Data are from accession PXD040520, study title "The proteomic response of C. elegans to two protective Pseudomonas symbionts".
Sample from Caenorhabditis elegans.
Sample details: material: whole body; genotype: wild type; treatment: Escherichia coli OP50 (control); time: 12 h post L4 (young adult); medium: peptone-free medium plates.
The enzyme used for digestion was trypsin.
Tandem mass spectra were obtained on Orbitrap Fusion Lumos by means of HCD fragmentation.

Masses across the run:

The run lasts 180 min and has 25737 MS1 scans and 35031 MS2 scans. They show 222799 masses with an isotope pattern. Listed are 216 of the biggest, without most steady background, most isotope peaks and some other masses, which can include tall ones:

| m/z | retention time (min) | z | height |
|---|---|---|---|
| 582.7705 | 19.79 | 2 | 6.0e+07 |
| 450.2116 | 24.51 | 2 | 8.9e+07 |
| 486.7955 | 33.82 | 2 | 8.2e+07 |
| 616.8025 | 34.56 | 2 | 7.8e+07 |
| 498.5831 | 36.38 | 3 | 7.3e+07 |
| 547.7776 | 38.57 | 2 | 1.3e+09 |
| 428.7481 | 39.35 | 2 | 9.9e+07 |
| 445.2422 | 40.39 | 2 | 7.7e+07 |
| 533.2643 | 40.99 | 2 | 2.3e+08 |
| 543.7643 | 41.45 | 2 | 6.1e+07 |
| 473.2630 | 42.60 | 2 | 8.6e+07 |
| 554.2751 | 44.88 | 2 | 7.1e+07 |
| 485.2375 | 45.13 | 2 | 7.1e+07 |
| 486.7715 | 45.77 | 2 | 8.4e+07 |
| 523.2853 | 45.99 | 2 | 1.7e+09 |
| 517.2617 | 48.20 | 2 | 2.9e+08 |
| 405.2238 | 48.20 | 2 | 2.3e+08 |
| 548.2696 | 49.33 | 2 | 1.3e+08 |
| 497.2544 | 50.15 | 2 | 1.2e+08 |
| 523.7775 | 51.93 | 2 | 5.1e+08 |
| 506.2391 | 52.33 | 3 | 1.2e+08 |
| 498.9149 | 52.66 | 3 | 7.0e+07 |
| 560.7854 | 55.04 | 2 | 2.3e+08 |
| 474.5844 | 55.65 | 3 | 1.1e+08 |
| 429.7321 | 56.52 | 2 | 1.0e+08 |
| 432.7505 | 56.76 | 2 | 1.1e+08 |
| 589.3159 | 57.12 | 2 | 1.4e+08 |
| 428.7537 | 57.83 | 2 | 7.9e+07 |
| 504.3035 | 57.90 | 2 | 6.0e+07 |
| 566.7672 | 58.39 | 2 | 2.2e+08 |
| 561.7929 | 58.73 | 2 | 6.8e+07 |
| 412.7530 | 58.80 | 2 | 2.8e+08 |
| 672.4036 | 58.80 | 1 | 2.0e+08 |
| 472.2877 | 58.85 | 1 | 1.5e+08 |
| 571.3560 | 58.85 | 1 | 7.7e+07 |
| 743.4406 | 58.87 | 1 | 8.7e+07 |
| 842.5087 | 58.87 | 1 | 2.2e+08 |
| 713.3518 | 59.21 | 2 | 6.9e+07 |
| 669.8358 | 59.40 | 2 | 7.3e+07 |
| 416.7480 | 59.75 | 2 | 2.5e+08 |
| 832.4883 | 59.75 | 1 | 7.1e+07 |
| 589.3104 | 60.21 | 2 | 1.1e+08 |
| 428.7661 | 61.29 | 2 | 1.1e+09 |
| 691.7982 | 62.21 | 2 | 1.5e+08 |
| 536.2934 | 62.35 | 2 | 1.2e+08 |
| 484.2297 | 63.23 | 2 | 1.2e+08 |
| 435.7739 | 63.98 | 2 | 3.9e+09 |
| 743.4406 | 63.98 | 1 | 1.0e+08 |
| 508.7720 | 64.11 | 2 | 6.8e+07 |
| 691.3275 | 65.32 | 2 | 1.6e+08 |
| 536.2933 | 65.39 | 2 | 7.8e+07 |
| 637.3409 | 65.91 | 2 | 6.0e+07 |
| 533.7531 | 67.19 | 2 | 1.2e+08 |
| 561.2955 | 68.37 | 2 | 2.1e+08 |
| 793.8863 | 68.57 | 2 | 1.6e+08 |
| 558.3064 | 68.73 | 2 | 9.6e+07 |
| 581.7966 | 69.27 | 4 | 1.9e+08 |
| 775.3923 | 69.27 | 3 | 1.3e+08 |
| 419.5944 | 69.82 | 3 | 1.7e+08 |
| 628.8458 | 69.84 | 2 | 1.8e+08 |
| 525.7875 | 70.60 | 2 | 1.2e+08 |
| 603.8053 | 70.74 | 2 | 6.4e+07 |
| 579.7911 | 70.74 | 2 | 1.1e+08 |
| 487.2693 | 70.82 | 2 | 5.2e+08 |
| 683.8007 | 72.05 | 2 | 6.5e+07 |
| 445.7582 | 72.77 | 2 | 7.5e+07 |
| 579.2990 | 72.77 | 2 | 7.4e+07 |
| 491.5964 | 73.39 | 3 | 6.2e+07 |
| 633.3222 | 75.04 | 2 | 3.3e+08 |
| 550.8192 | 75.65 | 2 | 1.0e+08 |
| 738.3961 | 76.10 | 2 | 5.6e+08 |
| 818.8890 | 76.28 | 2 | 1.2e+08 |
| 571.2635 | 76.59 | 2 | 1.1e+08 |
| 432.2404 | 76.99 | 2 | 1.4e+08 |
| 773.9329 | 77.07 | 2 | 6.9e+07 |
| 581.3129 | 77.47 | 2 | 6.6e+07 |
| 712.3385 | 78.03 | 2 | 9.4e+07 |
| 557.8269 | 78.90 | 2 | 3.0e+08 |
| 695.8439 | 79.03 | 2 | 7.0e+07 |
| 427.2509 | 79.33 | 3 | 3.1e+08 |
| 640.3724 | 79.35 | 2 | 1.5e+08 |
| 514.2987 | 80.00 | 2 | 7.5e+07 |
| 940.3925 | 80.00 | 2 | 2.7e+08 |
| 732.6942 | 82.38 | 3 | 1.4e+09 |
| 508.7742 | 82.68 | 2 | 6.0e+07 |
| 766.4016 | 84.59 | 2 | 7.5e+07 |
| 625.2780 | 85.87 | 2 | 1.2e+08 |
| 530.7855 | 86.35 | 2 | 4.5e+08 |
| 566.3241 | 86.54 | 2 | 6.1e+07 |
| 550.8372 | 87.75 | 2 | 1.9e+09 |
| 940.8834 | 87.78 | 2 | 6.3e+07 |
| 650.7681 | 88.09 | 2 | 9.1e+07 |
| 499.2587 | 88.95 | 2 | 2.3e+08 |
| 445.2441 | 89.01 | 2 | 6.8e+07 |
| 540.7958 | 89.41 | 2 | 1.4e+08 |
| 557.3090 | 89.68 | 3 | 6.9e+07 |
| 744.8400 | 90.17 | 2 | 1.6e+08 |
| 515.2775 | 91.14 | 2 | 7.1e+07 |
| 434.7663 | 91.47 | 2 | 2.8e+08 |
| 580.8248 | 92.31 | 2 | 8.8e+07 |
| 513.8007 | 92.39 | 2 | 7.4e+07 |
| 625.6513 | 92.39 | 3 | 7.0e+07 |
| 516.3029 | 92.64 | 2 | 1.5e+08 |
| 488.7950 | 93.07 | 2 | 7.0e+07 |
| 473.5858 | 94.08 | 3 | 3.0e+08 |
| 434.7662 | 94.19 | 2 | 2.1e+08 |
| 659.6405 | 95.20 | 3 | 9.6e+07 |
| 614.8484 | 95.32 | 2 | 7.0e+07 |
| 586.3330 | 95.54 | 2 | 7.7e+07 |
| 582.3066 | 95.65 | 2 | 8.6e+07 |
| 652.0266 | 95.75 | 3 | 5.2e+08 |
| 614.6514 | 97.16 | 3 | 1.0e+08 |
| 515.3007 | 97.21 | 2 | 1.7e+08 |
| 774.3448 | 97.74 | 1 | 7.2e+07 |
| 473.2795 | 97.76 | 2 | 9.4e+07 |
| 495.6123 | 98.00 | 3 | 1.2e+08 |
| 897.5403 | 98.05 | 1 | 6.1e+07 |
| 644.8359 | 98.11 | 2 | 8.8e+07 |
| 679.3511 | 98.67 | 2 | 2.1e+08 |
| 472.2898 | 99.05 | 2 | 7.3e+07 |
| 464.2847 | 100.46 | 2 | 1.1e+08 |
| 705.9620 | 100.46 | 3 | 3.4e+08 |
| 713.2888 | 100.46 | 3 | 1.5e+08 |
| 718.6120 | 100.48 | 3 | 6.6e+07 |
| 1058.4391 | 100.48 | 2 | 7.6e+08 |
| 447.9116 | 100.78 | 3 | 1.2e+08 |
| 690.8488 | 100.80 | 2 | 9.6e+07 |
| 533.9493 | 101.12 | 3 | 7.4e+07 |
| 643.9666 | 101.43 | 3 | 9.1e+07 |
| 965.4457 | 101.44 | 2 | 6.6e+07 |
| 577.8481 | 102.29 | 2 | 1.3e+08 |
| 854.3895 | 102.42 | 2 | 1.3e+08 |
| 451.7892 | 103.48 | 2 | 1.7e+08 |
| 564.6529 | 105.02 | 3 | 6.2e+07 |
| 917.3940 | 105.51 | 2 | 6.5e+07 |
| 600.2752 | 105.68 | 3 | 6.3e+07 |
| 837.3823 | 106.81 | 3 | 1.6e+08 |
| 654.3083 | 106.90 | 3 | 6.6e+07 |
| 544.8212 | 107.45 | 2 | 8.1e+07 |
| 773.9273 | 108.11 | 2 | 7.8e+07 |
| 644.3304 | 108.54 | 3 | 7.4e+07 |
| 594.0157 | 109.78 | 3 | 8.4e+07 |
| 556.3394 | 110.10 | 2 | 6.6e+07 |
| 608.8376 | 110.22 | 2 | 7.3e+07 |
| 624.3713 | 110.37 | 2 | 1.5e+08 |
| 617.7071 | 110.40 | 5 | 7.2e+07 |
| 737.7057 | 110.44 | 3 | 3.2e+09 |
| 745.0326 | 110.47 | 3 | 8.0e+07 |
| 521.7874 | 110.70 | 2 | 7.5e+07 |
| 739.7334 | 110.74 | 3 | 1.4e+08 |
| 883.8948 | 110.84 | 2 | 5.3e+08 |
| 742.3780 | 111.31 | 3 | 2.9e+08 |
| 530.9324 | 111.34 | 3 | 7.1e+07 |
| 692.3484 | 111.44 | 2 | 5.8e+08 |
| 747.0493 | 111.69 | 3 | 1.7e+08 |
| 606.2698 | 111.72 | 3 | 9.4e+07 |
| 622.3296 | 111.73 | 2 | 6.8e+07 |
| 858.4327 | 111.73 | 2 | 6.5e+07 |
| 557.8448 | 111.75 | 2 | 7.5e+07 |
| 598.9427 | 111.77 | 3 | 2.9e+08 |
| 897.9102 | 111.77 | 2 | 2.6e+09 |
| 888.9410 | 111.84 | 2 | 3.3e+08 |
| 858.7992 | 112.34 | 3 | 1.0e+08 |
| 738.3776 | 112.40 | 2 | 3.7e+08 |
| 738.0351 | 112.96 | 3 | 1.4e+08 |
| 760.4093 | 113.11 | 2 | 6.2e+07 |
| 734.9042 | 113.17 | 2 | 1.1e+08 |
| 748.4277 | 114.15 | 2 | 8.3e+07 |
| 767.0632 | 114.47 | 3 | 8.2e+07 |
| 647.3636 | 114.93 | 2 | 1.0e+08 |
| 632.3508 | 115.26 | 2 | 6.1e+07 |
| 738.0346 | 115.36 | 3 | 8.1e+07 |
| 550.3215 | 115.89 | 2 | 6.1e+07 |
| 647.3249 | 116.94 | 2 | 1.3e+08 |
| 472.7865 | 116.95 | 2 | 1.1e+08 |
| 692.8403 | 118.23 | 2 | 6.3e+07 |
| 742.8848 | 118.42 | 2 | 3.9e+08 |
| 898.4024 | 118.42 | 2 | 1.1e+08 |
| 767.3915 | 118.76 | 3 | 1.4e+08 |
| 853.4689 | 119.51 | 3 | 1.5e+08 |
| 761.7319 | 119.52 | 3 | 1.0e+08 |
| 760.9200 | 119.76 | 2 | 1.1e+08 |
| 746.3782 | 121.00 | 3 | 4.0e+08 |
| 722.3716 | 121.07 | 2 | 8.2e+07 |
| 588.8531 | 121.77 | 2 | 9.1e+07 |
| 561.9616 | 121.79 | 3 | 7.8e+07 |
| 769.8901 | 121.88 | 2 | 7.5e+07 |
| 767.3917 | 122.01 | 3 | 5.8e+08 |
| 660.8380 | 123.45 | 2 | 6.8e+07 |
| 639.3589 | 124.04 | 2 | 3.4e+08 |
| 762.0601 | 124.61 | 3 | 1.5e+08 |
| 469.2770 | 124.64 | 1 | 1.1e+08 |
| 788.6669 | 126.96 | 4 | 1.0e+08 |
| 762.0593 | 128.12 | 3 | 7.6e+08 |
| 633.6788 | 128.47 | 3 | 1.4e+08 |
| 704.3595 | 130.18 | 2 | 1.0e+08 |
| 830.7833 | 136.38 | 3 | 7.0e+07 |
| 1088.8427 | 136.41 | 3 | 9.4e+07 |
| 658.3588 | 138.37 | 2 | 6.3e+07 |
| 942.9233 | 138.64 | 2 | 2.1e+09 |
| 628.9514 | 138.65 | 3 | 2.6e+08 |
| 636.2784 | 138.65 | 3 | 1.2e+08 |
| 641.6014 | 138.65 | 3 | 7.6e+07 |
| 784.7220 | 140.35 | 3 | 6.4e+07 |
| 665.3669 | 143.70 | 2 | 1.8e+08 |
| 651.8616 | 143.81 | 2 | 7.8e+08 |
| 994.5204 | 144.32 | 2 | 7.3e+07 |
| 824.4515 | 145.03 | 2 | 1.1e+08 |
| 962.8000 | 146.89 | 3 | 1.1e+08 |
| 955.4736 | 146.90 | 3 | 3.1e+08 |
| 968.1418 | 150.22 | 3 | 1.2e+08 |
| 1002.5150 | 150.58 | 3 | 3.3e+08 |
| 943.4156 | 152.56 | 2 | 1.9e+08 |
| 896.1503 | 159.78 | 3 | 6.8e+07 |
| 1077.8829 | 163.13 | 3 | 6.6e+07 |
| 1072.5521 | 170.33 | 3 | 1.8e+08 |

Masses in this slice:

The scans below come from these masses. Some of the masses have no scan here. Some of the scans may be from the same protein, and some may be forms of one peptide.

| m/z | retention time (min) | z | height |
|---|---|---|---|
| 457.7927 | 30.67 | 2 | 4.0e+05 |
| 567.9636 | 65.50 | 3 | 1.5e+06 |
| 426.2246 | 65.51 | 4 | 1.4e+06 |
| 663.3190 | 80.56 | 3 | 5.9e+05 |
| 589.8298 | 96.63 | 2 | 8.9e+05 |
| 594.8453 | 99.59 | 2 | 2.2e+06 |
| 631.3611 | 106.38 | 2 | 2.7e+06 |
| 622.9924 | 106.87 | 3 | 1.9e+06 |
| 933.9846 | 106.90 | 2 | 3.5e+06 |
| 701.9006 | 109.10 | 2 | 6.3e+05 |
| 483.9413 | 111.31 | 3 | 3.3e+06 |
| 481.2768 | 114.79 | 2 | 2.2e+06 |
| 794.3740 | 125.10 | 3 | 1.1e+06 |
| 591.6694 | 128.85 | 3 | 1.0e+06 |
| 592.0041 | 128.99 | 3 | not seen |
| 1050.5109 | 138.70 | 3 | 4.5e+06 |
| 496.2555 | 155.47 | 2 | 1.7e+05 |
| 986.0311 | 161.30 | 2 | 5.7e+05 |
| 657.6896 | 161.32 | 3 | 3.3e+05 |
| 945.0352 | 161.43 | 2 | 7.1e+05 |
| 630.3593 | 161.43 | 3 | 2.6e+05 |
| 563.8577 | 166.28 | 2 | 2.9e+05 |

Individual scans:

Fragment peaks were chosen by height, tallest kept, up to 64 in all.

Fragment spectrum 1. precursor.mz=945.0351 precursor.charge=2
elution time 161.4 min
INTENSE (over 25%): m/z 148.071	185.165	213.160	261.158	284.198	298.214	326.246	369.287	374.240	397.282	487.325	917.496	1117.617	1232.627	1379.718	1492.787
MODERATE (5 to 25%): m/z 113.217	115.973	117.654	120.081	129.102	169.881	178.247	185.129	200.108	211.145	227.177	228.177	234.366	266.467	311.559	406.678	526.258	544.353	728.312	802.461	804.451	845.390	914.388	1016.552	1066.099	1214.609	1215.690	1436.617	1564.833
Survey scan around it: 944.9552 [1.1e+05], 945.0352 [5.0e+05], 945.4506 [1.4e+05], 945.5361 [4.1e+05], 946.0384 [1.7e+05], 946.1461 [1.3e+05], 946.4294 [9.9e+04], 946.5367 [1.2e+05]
Peaks accounted for:
  261.16 y2 +NK
  374.24 y3 +L
  487.33 y4 +L
  802.46 y7 +DTV
  917.50 y8 +D
  1016.55 y9 +V
  1117.62 y10 +T
  1232.63 y11 +D
  1379.72 y12 +F
  1492.79 y13 +L
  213.16 b2 +VL
  326.25 b3 +L
  397.28 b4 +A
  129.10 y1-H2O
  1214.61 y11-H2O
  185.17 a2
  369.29 a4
  185.13 int(LA)
  227.18 int(LL)
  298.21 int(LLA)
  120.08 Imm-F
Best match: VLLALFDTVDDTVLLNK - very high

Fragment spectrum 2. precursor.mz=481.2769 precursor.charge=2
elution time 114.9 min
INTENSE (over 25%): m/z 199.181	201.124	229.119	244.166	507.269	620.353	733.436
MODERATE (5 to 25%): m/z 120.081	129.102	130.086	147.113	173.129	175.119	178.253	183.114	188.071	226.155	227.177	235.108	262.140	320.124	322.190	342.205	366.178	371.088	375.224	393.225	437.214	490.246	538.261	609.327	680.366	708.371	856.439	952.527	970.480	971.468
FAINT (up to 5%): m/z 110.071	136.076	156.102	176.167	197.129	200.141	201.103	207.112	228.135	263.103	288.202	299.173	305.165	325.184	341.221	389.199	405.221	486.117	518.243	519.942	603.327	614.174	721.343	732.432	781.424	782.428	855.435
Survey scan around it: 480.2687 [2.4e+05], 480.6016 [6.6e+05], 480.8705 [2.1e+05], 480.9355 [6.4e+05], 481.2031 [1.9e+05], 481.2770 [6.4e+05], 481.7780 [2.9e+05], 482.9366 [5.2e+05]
Peaks accounted for:
  175.12 y1 +R
  322.19 y2 +F
  393.23 y3 +A
  507.27 y4 +N
  620.35 y5 +I
  733.44 y6 +I
  229.12 b2 +DI
  342.21 b3 +I
  305.17 y2-NH3
  490.25 y4-NH3
  603.33 y5-NH3
  201.12 a2
  199.18 int(II-CO)
  200.14 int(IN-CO)
  227.18 int(II)
  228.14 int(IN)
  299.17 int(INA)
  341.22 int(IIN)
  120.08 Imm-F
Best match: DIIINAFR - very high

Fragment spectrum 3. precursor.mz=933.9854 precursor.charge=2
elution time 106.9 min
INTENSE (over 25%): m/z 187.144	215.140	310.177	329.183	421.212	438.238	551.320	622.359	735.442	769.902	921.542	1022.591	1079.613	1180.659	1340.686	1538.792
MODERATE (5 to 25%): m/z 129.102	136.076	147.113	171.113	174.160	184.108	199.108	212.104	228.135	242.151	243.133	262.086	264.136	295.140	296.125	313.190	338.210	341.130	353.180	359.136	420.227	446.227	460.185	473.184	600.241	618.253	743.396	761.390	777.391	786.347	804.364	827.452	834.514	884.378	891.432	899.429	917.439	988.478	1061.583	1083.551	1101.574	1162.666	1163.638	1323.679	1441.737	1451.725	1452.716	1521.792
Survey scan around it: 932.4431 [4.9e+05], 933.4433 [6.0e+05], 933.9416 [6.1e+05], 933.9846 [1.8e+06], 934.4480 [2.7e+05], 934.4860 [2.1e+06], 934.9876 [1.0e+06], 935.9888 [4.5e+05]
Peaks accounted for:
  147.11 y1 +K
  310.18 y2 +Y
  438.24 y3 +Q
  551.32 y4 +L
  622.36 y5 +A
  735.44 y6 +I
  834.51 y7 +V
  921.54 y8 +S
  1022.59 y9 +T
  1079.61 y10 +G
  1180.66 y11 +T
  1340.69 y12 +C(+57.02)
  1441.74 y13 +T
  1538.79 y14 +P
  769.90 y14 2+
  215.14 b2 +TL
  329.18 b3 +N
  129.10 y1-H2O
  420.23 y3-H2O
  421.21 y3-NH3
  1163.64 y11-NH3
  761.39 y14-NH3 2+
  187.14 a2
  171.11 int(PT-CO)
  184.11 int(NP-CO)
  199.11 int(PT)
  212.10 int(NP)
  228.14 int(LN)
  242.15 int(LQ)
  262.09 int(TC(+57.02))
  313.19 int(ALQ)
  460.19 int(PTC(+57.02)T)
  473.18 int(NPTC(+57.02))
  618.25 int(PTC(+57.02)TGT)
  136.08 Imm-Y
Best match: TLNPTC(+57.02)TGTSVIALQYK - very high

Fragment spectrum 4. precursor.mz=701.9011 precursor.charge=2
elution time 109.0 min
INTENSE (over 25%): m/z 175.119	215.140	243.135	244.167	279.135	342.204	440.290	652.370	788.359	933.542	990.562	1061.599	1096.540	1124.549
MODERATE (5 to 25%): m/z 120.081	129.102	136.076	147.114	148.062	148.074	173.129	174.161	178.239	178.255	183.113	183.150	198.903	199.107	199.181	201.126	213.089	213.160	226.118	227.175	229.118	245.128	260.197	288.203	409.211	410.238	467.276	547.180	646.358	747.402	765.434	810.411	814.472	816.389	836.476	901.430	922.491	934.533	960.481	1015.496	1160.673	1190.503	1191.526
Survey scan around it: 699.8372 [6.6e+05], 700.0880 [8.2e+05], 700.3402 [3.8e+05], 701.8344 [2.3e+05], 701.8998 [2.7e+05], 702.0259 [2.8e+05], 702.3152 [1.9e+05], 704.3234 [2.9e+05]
Peaks accounted for:
  147.11 y1 +K
  244.17 y2 +P
  440.29 y4 +PV
  652.37 y6 +PD
  933.54 y9 +PAL
  467.28 y9 2+
  990.56 y10 +G
  1061.60 y11 +A
  1160.67 y12 +V
  243.14 b2 +LE
  342.20 b3 +V
  129.10 y1-H2O
  410.24 y8-NH3 2+
  215.14 a2
  201.13 int(EV-CO)
  213.09 int(PD)
  226.12 int(AGP)
  229.12 int(EV)
  409.21 int(PDPV)
Best match: LEVAGPALPDPVPK - very high

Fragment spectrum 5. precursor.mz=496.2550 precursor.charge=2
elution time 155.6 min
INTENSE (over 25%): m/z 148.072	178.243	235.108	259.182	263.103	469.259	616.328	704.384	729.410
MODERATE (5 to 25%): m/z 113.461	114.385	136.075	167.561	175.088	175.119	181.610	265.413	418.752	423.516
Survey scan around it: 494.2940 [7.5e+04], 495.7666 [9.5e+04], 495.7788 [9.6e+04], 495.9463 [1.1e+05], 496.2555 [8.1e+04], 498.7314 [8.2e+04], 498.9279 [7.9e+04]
Peaks accounted for:
  175.12 y1 +R
  469.26 y3 +FF
  616.33 y4 +F
  729.41 y5 +I
  263.10 b2 +DF
  235.11 a2
Best match: DFIFFFR - very high

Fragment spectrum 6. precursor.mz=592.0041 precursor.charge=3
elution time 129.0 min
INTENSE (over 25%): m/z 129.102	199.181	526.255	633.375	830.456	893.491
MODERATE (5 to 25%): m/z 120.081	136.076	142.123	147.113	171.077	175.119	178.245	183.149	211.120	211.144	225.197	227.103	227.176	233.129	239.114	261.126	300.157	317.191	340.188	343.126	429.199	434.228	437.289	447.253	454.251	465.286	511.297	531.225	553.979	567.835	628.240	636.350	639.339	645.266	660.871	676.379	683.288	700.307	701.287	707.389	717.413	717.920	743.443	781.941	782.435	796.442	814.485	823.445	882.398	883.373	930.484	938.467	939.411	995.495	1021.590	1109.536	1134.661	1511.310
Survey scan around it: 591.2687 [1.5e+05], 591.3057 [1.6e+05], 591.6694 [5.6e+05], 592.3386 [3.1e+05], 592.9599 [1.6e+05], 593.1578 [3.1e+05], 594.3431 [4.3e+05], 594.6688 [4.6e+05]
Peaks accounted for:
  175.12 y1 +R
  633.38 y5
  317.19 y5 2+
  796.44 y6 +Y
  893.49 y7 +P
  447.25 y7 2+
  1021.59 y8 +K
  511.30 y8 2+
  1134.66 y9 +I
  567.84 y9 2+
  660.87 y11 2+ +AD
  717.41 y12 2+ +L
  781.94 y13 2+ +E
  830.46 y14 2+ +P
  553.98 y14 3+
  211.14 b2 +IP
  340.19 b3 +E
  639.34 b6 +LAD
  183.15 a2
  300.16 int(LAD)
  429.20 int(ELAD)
  526.26 int(PELAD)
  120.08 Imm-F
  136.08 Imm-Y
  717.92 y12 2+ isotope
Best match: IPELADIKPYPFLTR selected as M+1 - very high

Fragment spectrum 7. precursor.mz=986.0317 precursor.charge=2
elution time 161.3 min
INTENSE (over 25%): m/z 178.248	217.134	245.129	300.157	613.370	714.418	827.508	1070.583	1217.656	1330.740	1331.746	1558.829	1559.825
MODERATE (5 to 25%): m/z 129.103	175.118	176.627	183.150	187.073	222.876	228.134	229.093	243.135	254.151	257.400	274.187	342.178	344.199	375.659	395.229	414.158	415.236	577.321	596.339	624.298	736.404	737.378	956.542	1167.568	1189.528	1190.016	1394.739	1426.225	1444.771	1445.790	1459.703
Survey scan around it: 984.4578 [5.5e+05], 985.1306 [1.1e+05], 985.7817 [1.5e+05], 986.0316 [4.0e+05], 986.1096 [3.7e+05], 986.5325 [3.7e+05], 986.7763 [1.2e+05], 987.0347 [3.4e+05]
Peaks accounted for:
  175.12 y1 +R
  274.19 y2 +V
  613.37 y5 +PEI
  714.42 y6 +T
  827.51 y7 +L
  956.54 y8 +E
  1070.58 y9 +N
  1217.66 y10 +F
  1330.74 y11 +L
  1444.77 y12 +N
  1558.83 y13 +N
  187.07 b2 +EG
  300.16 b3 +I
  596.34 y5-NH3
  395.23 b4-H2O
  624.30 b6-NH3
  736.40 b7-H2O
  737.38 b7-NH3
  228.13 int(IN)
  229.09 int(NN)
  243.14 int(EL)
  342.18 int(INN)
  1331.75 y11 isotope
  1559.83 y13 isotope
Best match: EGIINNLFNELTPEIVR - very high

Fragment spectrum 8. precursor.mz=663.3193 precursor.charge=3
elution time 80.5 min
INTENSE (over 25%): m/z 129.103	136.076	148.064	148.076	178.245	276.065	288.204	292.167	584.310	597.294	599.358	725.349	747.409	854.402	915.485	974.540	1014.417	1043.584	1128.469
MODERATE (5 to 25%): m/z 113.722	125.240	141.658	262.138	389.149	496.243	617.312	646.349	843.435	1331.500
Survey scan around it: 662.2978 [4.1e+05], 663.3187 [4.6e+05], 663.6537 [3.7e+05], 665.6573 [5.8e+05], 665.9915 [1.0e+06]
Peaks accounted for:
  262.14 y2 +DK
  496.24 y4 +SF
  597.29 y5 +T
  725.35 y7 +GA
  854.40 y8 +E
  1014.42 y9 +C(+57.02)
  1128.47 y10 +N
  292.17 b2 +YK
  646.35 b6
  747.41 b7 +T
  974.54 b9 +IN
  129.10 y1-H2O
  136.08 Imm-Y
Best match: YKPGSITINC(+57.02)EGATSFDK - very high

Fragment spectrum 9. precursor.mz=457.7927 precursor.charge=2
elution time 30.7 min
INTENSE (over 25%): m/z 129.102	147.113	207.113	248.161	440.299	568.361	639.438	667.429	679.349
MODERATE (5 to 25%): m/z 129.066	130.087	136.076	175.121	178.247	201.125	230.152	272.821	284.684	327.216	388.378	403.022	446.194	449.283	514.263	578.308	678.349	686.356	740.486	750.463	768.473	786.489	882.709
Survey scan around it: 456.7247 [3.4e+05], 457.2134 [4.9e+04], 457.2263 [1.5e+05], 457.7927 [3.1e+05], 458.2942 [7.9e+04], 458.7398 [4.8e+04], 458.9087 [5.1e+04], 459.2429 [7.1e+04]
Peaks accounted for:
  147.11 y1 +K
  248.16 y2 +T
  327.22 b3 +RVA
  440.30 b4 +I
  568.36 b5 +Q
  284.68 b5 2+
  667.43 b6 +V
  768.47 b7 +T
  129.10 y1-H2O
  130.09 y1-NH3
  230.15 y2-H2O
  750.46 b7-H2O
  639.44 a6
  740.49 a7
  449.28 prec-NH3 2+
  201.13 int(VT)
Best match: RVAIQVTK - very high

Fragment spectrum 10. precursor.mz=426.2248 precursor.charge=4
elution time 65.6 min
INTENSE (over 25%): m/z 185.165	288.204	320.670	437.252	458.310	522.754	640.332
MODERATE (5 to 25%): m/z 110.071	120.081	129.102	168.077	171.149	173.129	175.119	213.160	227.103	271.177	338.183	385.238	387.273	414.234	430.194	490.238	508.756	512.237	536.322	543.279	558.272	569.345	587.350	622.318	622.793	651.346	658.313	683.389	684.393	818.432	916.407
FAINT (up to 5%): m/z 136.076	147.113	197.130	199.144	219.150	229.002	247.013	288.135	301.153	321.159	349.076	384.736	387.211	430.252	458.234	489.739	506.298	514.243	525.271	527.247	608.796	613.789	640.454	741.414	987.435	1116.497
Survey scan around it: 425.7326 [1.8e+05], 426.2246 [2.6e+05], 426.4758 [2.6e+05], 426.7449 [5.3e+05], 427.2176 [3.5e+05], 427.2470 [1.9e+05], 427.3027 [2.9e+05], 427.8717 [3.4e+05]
Peaks accounted for:
  175.12 y1 +R
  288.20 y2 +L
  387.27 y3 +V
  458.31 y4 +A
  587.35 y5 +E
  387.21 y10 3+
  525.27 y14 3+
  430.19 b4
  543.28 b5 +L
  458.23 b8 2+ +SRE
  522.75 b9 2+ +E
  558.27 b10 2+ +A
  622.79 b11 2+ +E
  658.31 b12 2+ +A
  271.18 y2-NH3
  569.35 y5-H2O
  514.24 b9-NH3 2+
  613.79 b11-H2O 2+
Best match: KGEDLSREEAEAVLR - very high

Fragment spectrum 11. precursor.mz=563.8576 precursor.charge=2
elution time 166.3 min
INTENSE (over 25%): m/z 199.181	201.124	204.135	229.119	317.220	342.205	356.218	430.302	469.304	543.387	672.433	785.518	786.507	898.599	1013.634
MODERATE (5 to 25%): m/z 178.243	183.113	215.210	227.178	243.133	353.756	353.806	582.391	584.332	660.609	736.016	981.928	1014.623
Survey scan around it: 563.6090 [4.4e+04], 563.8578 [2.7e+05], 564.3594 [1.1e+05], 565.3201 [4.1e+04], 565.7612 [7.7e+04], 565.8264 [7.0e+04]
Peaks accounted for:
  204.14 y2 +GK
  317.22 y3 +L
  430.30 y4 +I
  543.39 y5 +I
  672.43 y6 +E
  785.52 y7 +I
  898.60 y8 +I
  1013.63 y9 +D
  229.12 b2 +LD
  342.21 b3 +I
  584.33 b5 +IE
  201.12 a2
  199.18 int(II-CO)
  227.18 int(II)
  243.13 int(IE)
  356.22 int(IIE)
  469.30 int(IIEI)
Best match: LDIIEIILGK - very high

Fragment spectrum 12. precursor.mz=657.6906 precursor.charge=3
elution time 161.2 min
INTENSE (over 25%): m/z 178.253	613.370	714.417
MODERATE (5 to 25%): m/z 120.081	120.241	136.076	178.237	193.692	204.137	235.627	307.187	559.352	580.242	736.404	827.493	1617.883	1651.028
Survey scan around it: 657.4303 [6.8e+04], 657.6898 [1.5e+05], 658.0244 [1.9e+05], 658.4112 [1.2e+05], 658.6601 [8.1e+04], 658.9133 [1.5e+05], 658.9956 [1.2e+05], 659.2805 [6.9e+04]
The same neutral mass as scan 7, at another charge and at about the same time. Shared peaks include that scan's y5, y6 and y7.
Peaks accounted for:
  613.37 y5
  307.19 y5 2+
  714.42 y6 +T
  827.49 y7 +L
  736.40 b7-H2O
  120.08 Imm-F
Best match: EGIINNLFNELTPEIVR - low

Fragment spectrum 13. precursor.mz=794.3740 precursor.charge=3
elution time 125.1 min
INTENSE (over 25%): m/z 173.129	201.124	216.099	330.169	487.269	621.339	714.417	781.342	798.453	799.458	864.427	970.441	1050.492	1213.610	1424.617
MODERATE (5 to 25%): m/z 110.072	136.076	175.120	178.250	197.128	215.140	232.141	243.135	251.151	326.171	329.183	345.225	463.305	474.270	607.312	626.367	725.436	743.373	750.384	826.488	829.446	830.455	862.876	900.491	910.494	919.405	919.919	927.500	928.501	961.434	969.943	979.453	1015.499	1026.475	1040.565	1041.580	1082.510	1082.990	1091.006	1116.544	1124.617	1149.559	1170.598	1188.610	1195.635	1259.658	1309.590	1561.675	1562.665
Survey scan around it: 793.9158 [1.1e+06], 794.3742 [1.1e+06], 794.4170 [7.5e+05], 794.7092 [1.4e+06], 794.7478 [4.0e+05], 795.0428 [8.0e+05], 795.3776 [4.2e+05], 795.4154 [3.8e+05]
Peaks accounted for:
  175.12 y1 +R
  232.14 y2 +G
  345.23 y3 +I
  474.27 y4 +E
  621.34 y5 +F
  750.38 y6 +E
  864.43 y7 +N
  979.45 y8 +D
  1050.49 y9 +A
  1149.56 y10 +V
  1309.59 y11 +C(+57.02)
  1424.62 y12 +D
  1561.68 y13 +H
  781.34 y13 2+
  862.88 y14 2+ +Y
  969.94 y16 2+ +TL
  1026.48 y17 2+ +L
  1091.01 y18 2+ +E
  201.12 b2 +SL
  330.17 b3 +E
  961.43 y8-H2O
  173.13 a2
  197.13 int(LT-H2O)
  215.14 int(LT)
  243.14 int(LE)
  110.07 Imm-H
  136.08 Imm-Y
  970.44 y16 2+ isotope
Best match: SLELTLYHDC(+57.02)VADNEFEIGR - very high
Likely interfering peptide: TNLAM(+15.99)LEPTLPGWK, 2+, precursor 793.92. Ions: b2 216.10, b3 329.18, y4 487.27, y7 798.45, y8 927.50

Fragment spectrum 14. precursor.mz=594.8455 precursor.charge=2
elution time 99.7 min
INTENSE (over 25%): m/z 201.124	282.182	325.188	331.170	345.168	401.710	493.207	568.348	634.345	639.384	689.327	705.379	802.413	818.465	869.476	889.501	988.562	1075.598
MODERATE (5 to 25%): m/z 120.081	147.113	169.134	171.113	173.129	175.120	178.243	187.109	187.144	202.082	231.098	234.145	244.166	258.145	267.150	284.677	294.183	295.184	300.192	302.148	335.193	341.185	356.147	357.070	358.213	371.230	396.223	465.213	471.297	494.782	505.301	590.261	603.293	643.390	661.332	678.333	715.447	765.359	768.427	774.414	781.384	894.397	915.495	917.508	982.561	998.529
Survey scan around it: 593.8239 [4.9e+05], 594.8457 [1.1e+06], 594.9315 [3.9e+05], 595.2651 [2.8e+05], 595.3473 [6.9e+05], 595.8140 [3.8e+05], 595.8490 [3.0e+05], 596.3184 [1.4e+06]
Peaks accounted for:
  147.11 y1 +K
  234.15 y2 +S
  335.19 y3 +T
  505.30 y5 +GL
  634.35 y6 +E
  705.38 y7 +A
  818.47 y8 +L
  889.50 y9 +A
  988.56 y10 +V
  1075.60 y11 +S
  201.12 b2 +LS
  300.19 b3 +V
  371.23 b4 +A
  282.18 b3-H2O
  173.13 a2
  258.15 int(SVA)
Best match: LSVALAEGLTSK - very high

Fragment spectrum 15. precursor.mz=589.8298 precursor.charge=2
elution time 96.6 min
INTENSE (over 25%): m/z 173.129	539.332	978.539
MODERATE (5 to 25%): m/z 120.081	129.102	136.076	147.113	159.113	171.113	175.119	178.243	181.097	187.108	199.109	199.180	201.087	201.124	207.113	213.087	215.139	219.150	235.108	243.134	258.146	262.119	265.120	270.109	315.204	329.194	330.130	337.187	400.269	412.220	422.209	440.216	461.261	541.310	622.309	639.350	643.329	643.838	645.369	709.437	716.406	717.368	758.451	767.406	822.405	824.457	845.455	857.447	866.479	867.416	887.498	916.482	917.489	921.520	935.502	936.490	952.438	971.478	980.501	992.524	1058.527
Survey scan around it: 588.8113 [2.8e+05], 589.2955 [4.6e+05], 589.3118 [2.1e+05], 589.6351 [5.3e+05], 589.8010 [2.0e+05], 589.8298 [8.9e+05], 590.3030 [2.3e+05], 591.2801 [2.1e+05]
Peaks accounted for:
  175.12 y1 +R
  329.19 y3 +PG
  539.33 y5 +PI
  709.44 y7 +GL
  824.46 y8 +D
  921.52 y9 +P
  461.26 y9 2+
  978.54 y10 +G
  201.12 b2 +TV
  258.15 b3 +G
  337.19 b4-H2O
  173.13 a2
  270.11 int(GPD)
Best match: TVGPDGLPIPGR - very high

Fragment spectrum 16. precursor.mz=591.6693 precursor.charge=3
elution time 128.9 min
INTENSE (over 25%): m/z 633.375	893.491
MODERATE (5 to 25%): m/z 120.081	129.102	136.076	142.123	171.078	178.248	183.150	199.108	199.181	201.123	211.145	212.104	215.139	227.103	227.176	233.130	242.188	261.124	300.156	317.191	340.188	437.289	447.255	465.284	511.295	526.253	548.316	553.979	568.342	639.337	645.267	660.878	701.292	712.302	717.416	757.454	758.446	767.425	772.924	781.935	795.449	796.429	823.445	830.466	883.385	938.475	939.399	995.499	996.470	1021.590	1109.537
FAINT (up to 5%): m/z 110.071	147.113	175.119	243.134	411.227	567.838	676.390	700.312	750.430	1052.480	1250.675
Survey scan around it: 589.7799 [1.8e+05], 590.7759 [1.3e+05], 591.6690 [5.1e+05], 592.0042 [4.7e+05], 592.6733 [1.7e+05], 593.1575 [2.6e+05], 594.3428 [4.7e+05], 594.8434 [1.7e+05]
Peaks accounted for:
  175.12 y1 +R
  633.38 y5
  317.19 y5 2+
  796.43 y6 +Y
  893.49 y7 +P
  447.26 y7 2+
  1021.59 y8 +K
  511.30 y8 2+
  567.84 y9 2+ +I
  660.88 y11 2+ +AD
  717.42 y12 2+ +L
  781.94 y13 2+ +E
  830.47 y14 2+ +P
  553.98 y14 3+
  211.15 b2 +IP
  340.19 b3 +E
  639.34 b6 +LAD
  772.92 y13-H2O 2+
  183.15 a2
  199.11 int(PE-CO)
  215.14 int(LT)
  227.10 int(PE)
  233.13 int(PY-CO)
  242.19 int(IK)
  243.13 int(EL)
  261.12 int(PY)
  300.16 int(LAD)
  411.23 int(PELA)
  526.25 int(PELAD)
  120.08 Imm-F
  136.08 Imm-Y
  568.34 y9 2+ isotope
Best match: IPELADIKPYPFLTR - very high

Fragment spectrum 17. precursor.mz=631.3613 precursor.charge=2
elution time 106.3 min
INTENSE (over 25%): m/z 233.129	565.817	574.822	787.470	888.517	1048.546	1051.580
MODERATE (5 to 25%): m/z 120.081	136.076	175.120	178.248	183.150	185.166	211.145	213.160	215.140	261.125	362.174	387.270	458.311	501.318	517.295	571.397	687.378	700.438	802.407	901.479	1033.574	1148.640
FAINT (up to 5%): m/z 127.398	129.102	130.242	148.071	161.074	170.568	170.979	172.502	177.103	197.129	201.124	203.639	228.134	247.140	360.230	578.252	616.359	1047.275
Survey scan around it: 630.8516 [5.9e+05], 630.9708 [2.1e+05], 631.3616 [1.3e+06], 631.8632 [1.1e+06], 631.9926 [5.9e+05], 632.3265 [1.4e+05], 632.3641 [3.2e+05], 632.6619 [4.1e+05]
Peaks accounted for:
  175.12 y1 +R
  387.27 y3 +LV
  458.31 y4 +A
  571.40 y5 +I
  700.44 y6 +E
  787.47 y7 +S
  888.52 y8 +T
  1051.58 y9 +Y
  1148.64 y10 +P
  574.82 y10 2+
  211.15 b2 +IP
  1033.57 y9-H2O
  517.30 y9-H2O 2+
  565.82 y10-H2O 2+
  183.15 a2
  185.17 int(LV-CO)
  213.16 int(LV)
  233.13 int(PY-CO)
  261.13 int(PY)
  362.17 int(PYT)
  578.25 int(PYTSE)
  136.08 Imm-Y
Best match: IPYTSEIALVR - very high

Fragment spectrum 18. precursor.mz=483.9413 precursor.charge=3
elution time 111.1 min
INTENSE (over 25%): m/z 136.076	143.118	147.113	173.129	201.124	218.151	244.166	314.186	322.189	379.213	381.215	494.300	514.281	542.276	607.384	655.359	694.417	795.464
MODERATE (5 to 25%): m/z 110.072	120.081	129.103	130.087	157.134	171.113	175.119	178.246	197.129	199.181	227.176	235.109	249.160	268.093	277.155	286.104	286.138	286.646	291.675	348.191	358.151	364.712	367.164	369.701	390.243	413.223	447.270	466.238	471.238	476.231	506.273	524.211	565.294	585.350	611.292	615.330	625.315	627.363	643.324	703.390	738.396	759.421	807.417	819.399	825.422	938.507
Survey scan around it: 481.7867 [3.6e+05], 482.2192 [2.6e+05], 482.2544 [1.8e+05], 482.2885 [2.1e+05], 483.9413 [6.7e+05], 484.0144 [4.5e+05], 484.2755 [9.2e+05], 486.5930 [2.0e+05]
Peaks accounted for:
  147.11 y1 +K
  218.15 y2 +A
  381.22 y3 +Y
  494.30 y4 +L
  607.38 y5 +L
  694.42 y6 +S
  795.46 y7 +T
  322.19 b3 +ALH
  379.21 b4 +G
  542.28 b5 +Y
  655.36 b6 +L
  129.10 y1-H2O
  130.09 y1-NH3
  201.12 y2-NH3
  738.40 b7-H2O
  369.70 b7-H2O 2+
  825.42 b8-H2O
  938.51 b9-H2O
  157.13 a2
  514.28 a5
  627.36 a6
  199.18 int(LL-CO)
  227.18 int(LL)
  235.11 int(YA)
  249.16 int(YL-CO)
  277.16 int(YL)
  348.19 int(LYA)
  358.15 int(HGY)
  390.24 int(LLY)
  471.24 int(LHGY)
  110.07 Imm-H
  136.08 Imm-Y
Best match: ALHGYLTSLLYAK - very high

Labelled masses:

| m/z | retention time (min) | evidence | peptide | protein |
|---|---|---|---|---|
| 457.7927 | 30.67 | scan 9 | RVAIQVTK | puf-12 |
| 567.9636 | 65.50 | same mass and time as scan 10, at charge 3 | KGEDLSREEAEAVLR | pbs-7 |
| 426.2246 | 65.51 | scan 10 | KGEDLSREEAEAVLR | pbs-7 |
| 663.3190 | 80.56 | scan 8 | YKPGSITINC(+57.02)EGATSFDK | nkb-3 |
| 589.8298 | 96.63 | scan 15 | TVGPDGLPIPGR | rpoa-2 |
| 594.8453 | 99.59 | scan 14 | LSVALAEGLTSK | puf-12 |
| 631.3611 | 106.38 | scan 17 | IPYTSEIALVR | rpoa-2 |
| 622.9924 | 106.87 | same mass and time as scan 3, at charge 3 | TLNPTC(+57.02)TGTSVIALQYK | pbs-7 |
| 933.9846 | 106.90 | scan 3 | TLNPTC(+57.02)TGTSVIALQYK | pbs-7 |
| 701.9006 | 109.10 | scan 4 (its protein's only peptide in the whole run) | LEVAGPALPDPVPK | thoc-2 (rests on one peptide) |
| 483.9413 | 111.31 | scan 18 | ALHGYLTSLLYAK | pbs-7 |
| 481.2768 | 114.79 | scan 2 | DIIINAFR | puf-12 |
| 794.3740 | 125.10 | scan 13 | SLELTLYHDC(+57.02)VADNEFEIGR | pbs-7 |
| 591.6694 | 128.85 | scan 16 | IPELADIKPYPFLTR | acox-1.2 |
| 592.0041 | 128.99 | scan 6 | IPELADIKPYPFLTR selected as M+1 | acox-1.2 |
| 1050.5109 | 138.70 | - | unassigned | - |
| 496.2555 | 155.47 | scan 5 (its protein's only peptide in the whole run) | DFIFFFR | gst-4 (rests on one peptide) |
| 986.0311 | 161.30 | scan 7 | EGIINNLFNELTPEIVR | puf-12 |
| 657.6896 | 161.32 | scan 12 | EGIINNLFNELTPEIVR (uncertain) | puf-12, if the peptide is right |
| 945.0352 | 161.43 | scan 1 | VLLALFDTVDDTVLLNK | puf-12 |
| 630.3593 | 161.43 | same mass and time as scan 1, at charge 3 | VLLALFDTVDDTVLLNK | puf-12 |
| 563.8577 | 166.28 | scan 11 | LDIIEIILGK | rpoa-2 |

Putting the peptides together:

- Scans 1, 2, 7, 9 and 14: 5 peptides of Pumilio domain-containing protein 12 (puf-12, Q09622). These scans cover residues 208-215, 304-320, 344-351, 514-530 and 695-706 of its 766 residues. Scan 12 may belong here too.
- Scans 3, 10, 13 and 18: 4 peptides of Proteasome subunit beta (pbs-7, P90868). These scans cover residues 10-26, 94-106, 172-186 and 188-207 of its 236 residues.
- Scans 11, 15 and 17: 3 peptides of DNA-directed RNA polymerase I subunit RPA2 homolog (rpoa-2, Q27493). These scans cover residues 97-106, 564-574 and 780-791 of its 1127 residues.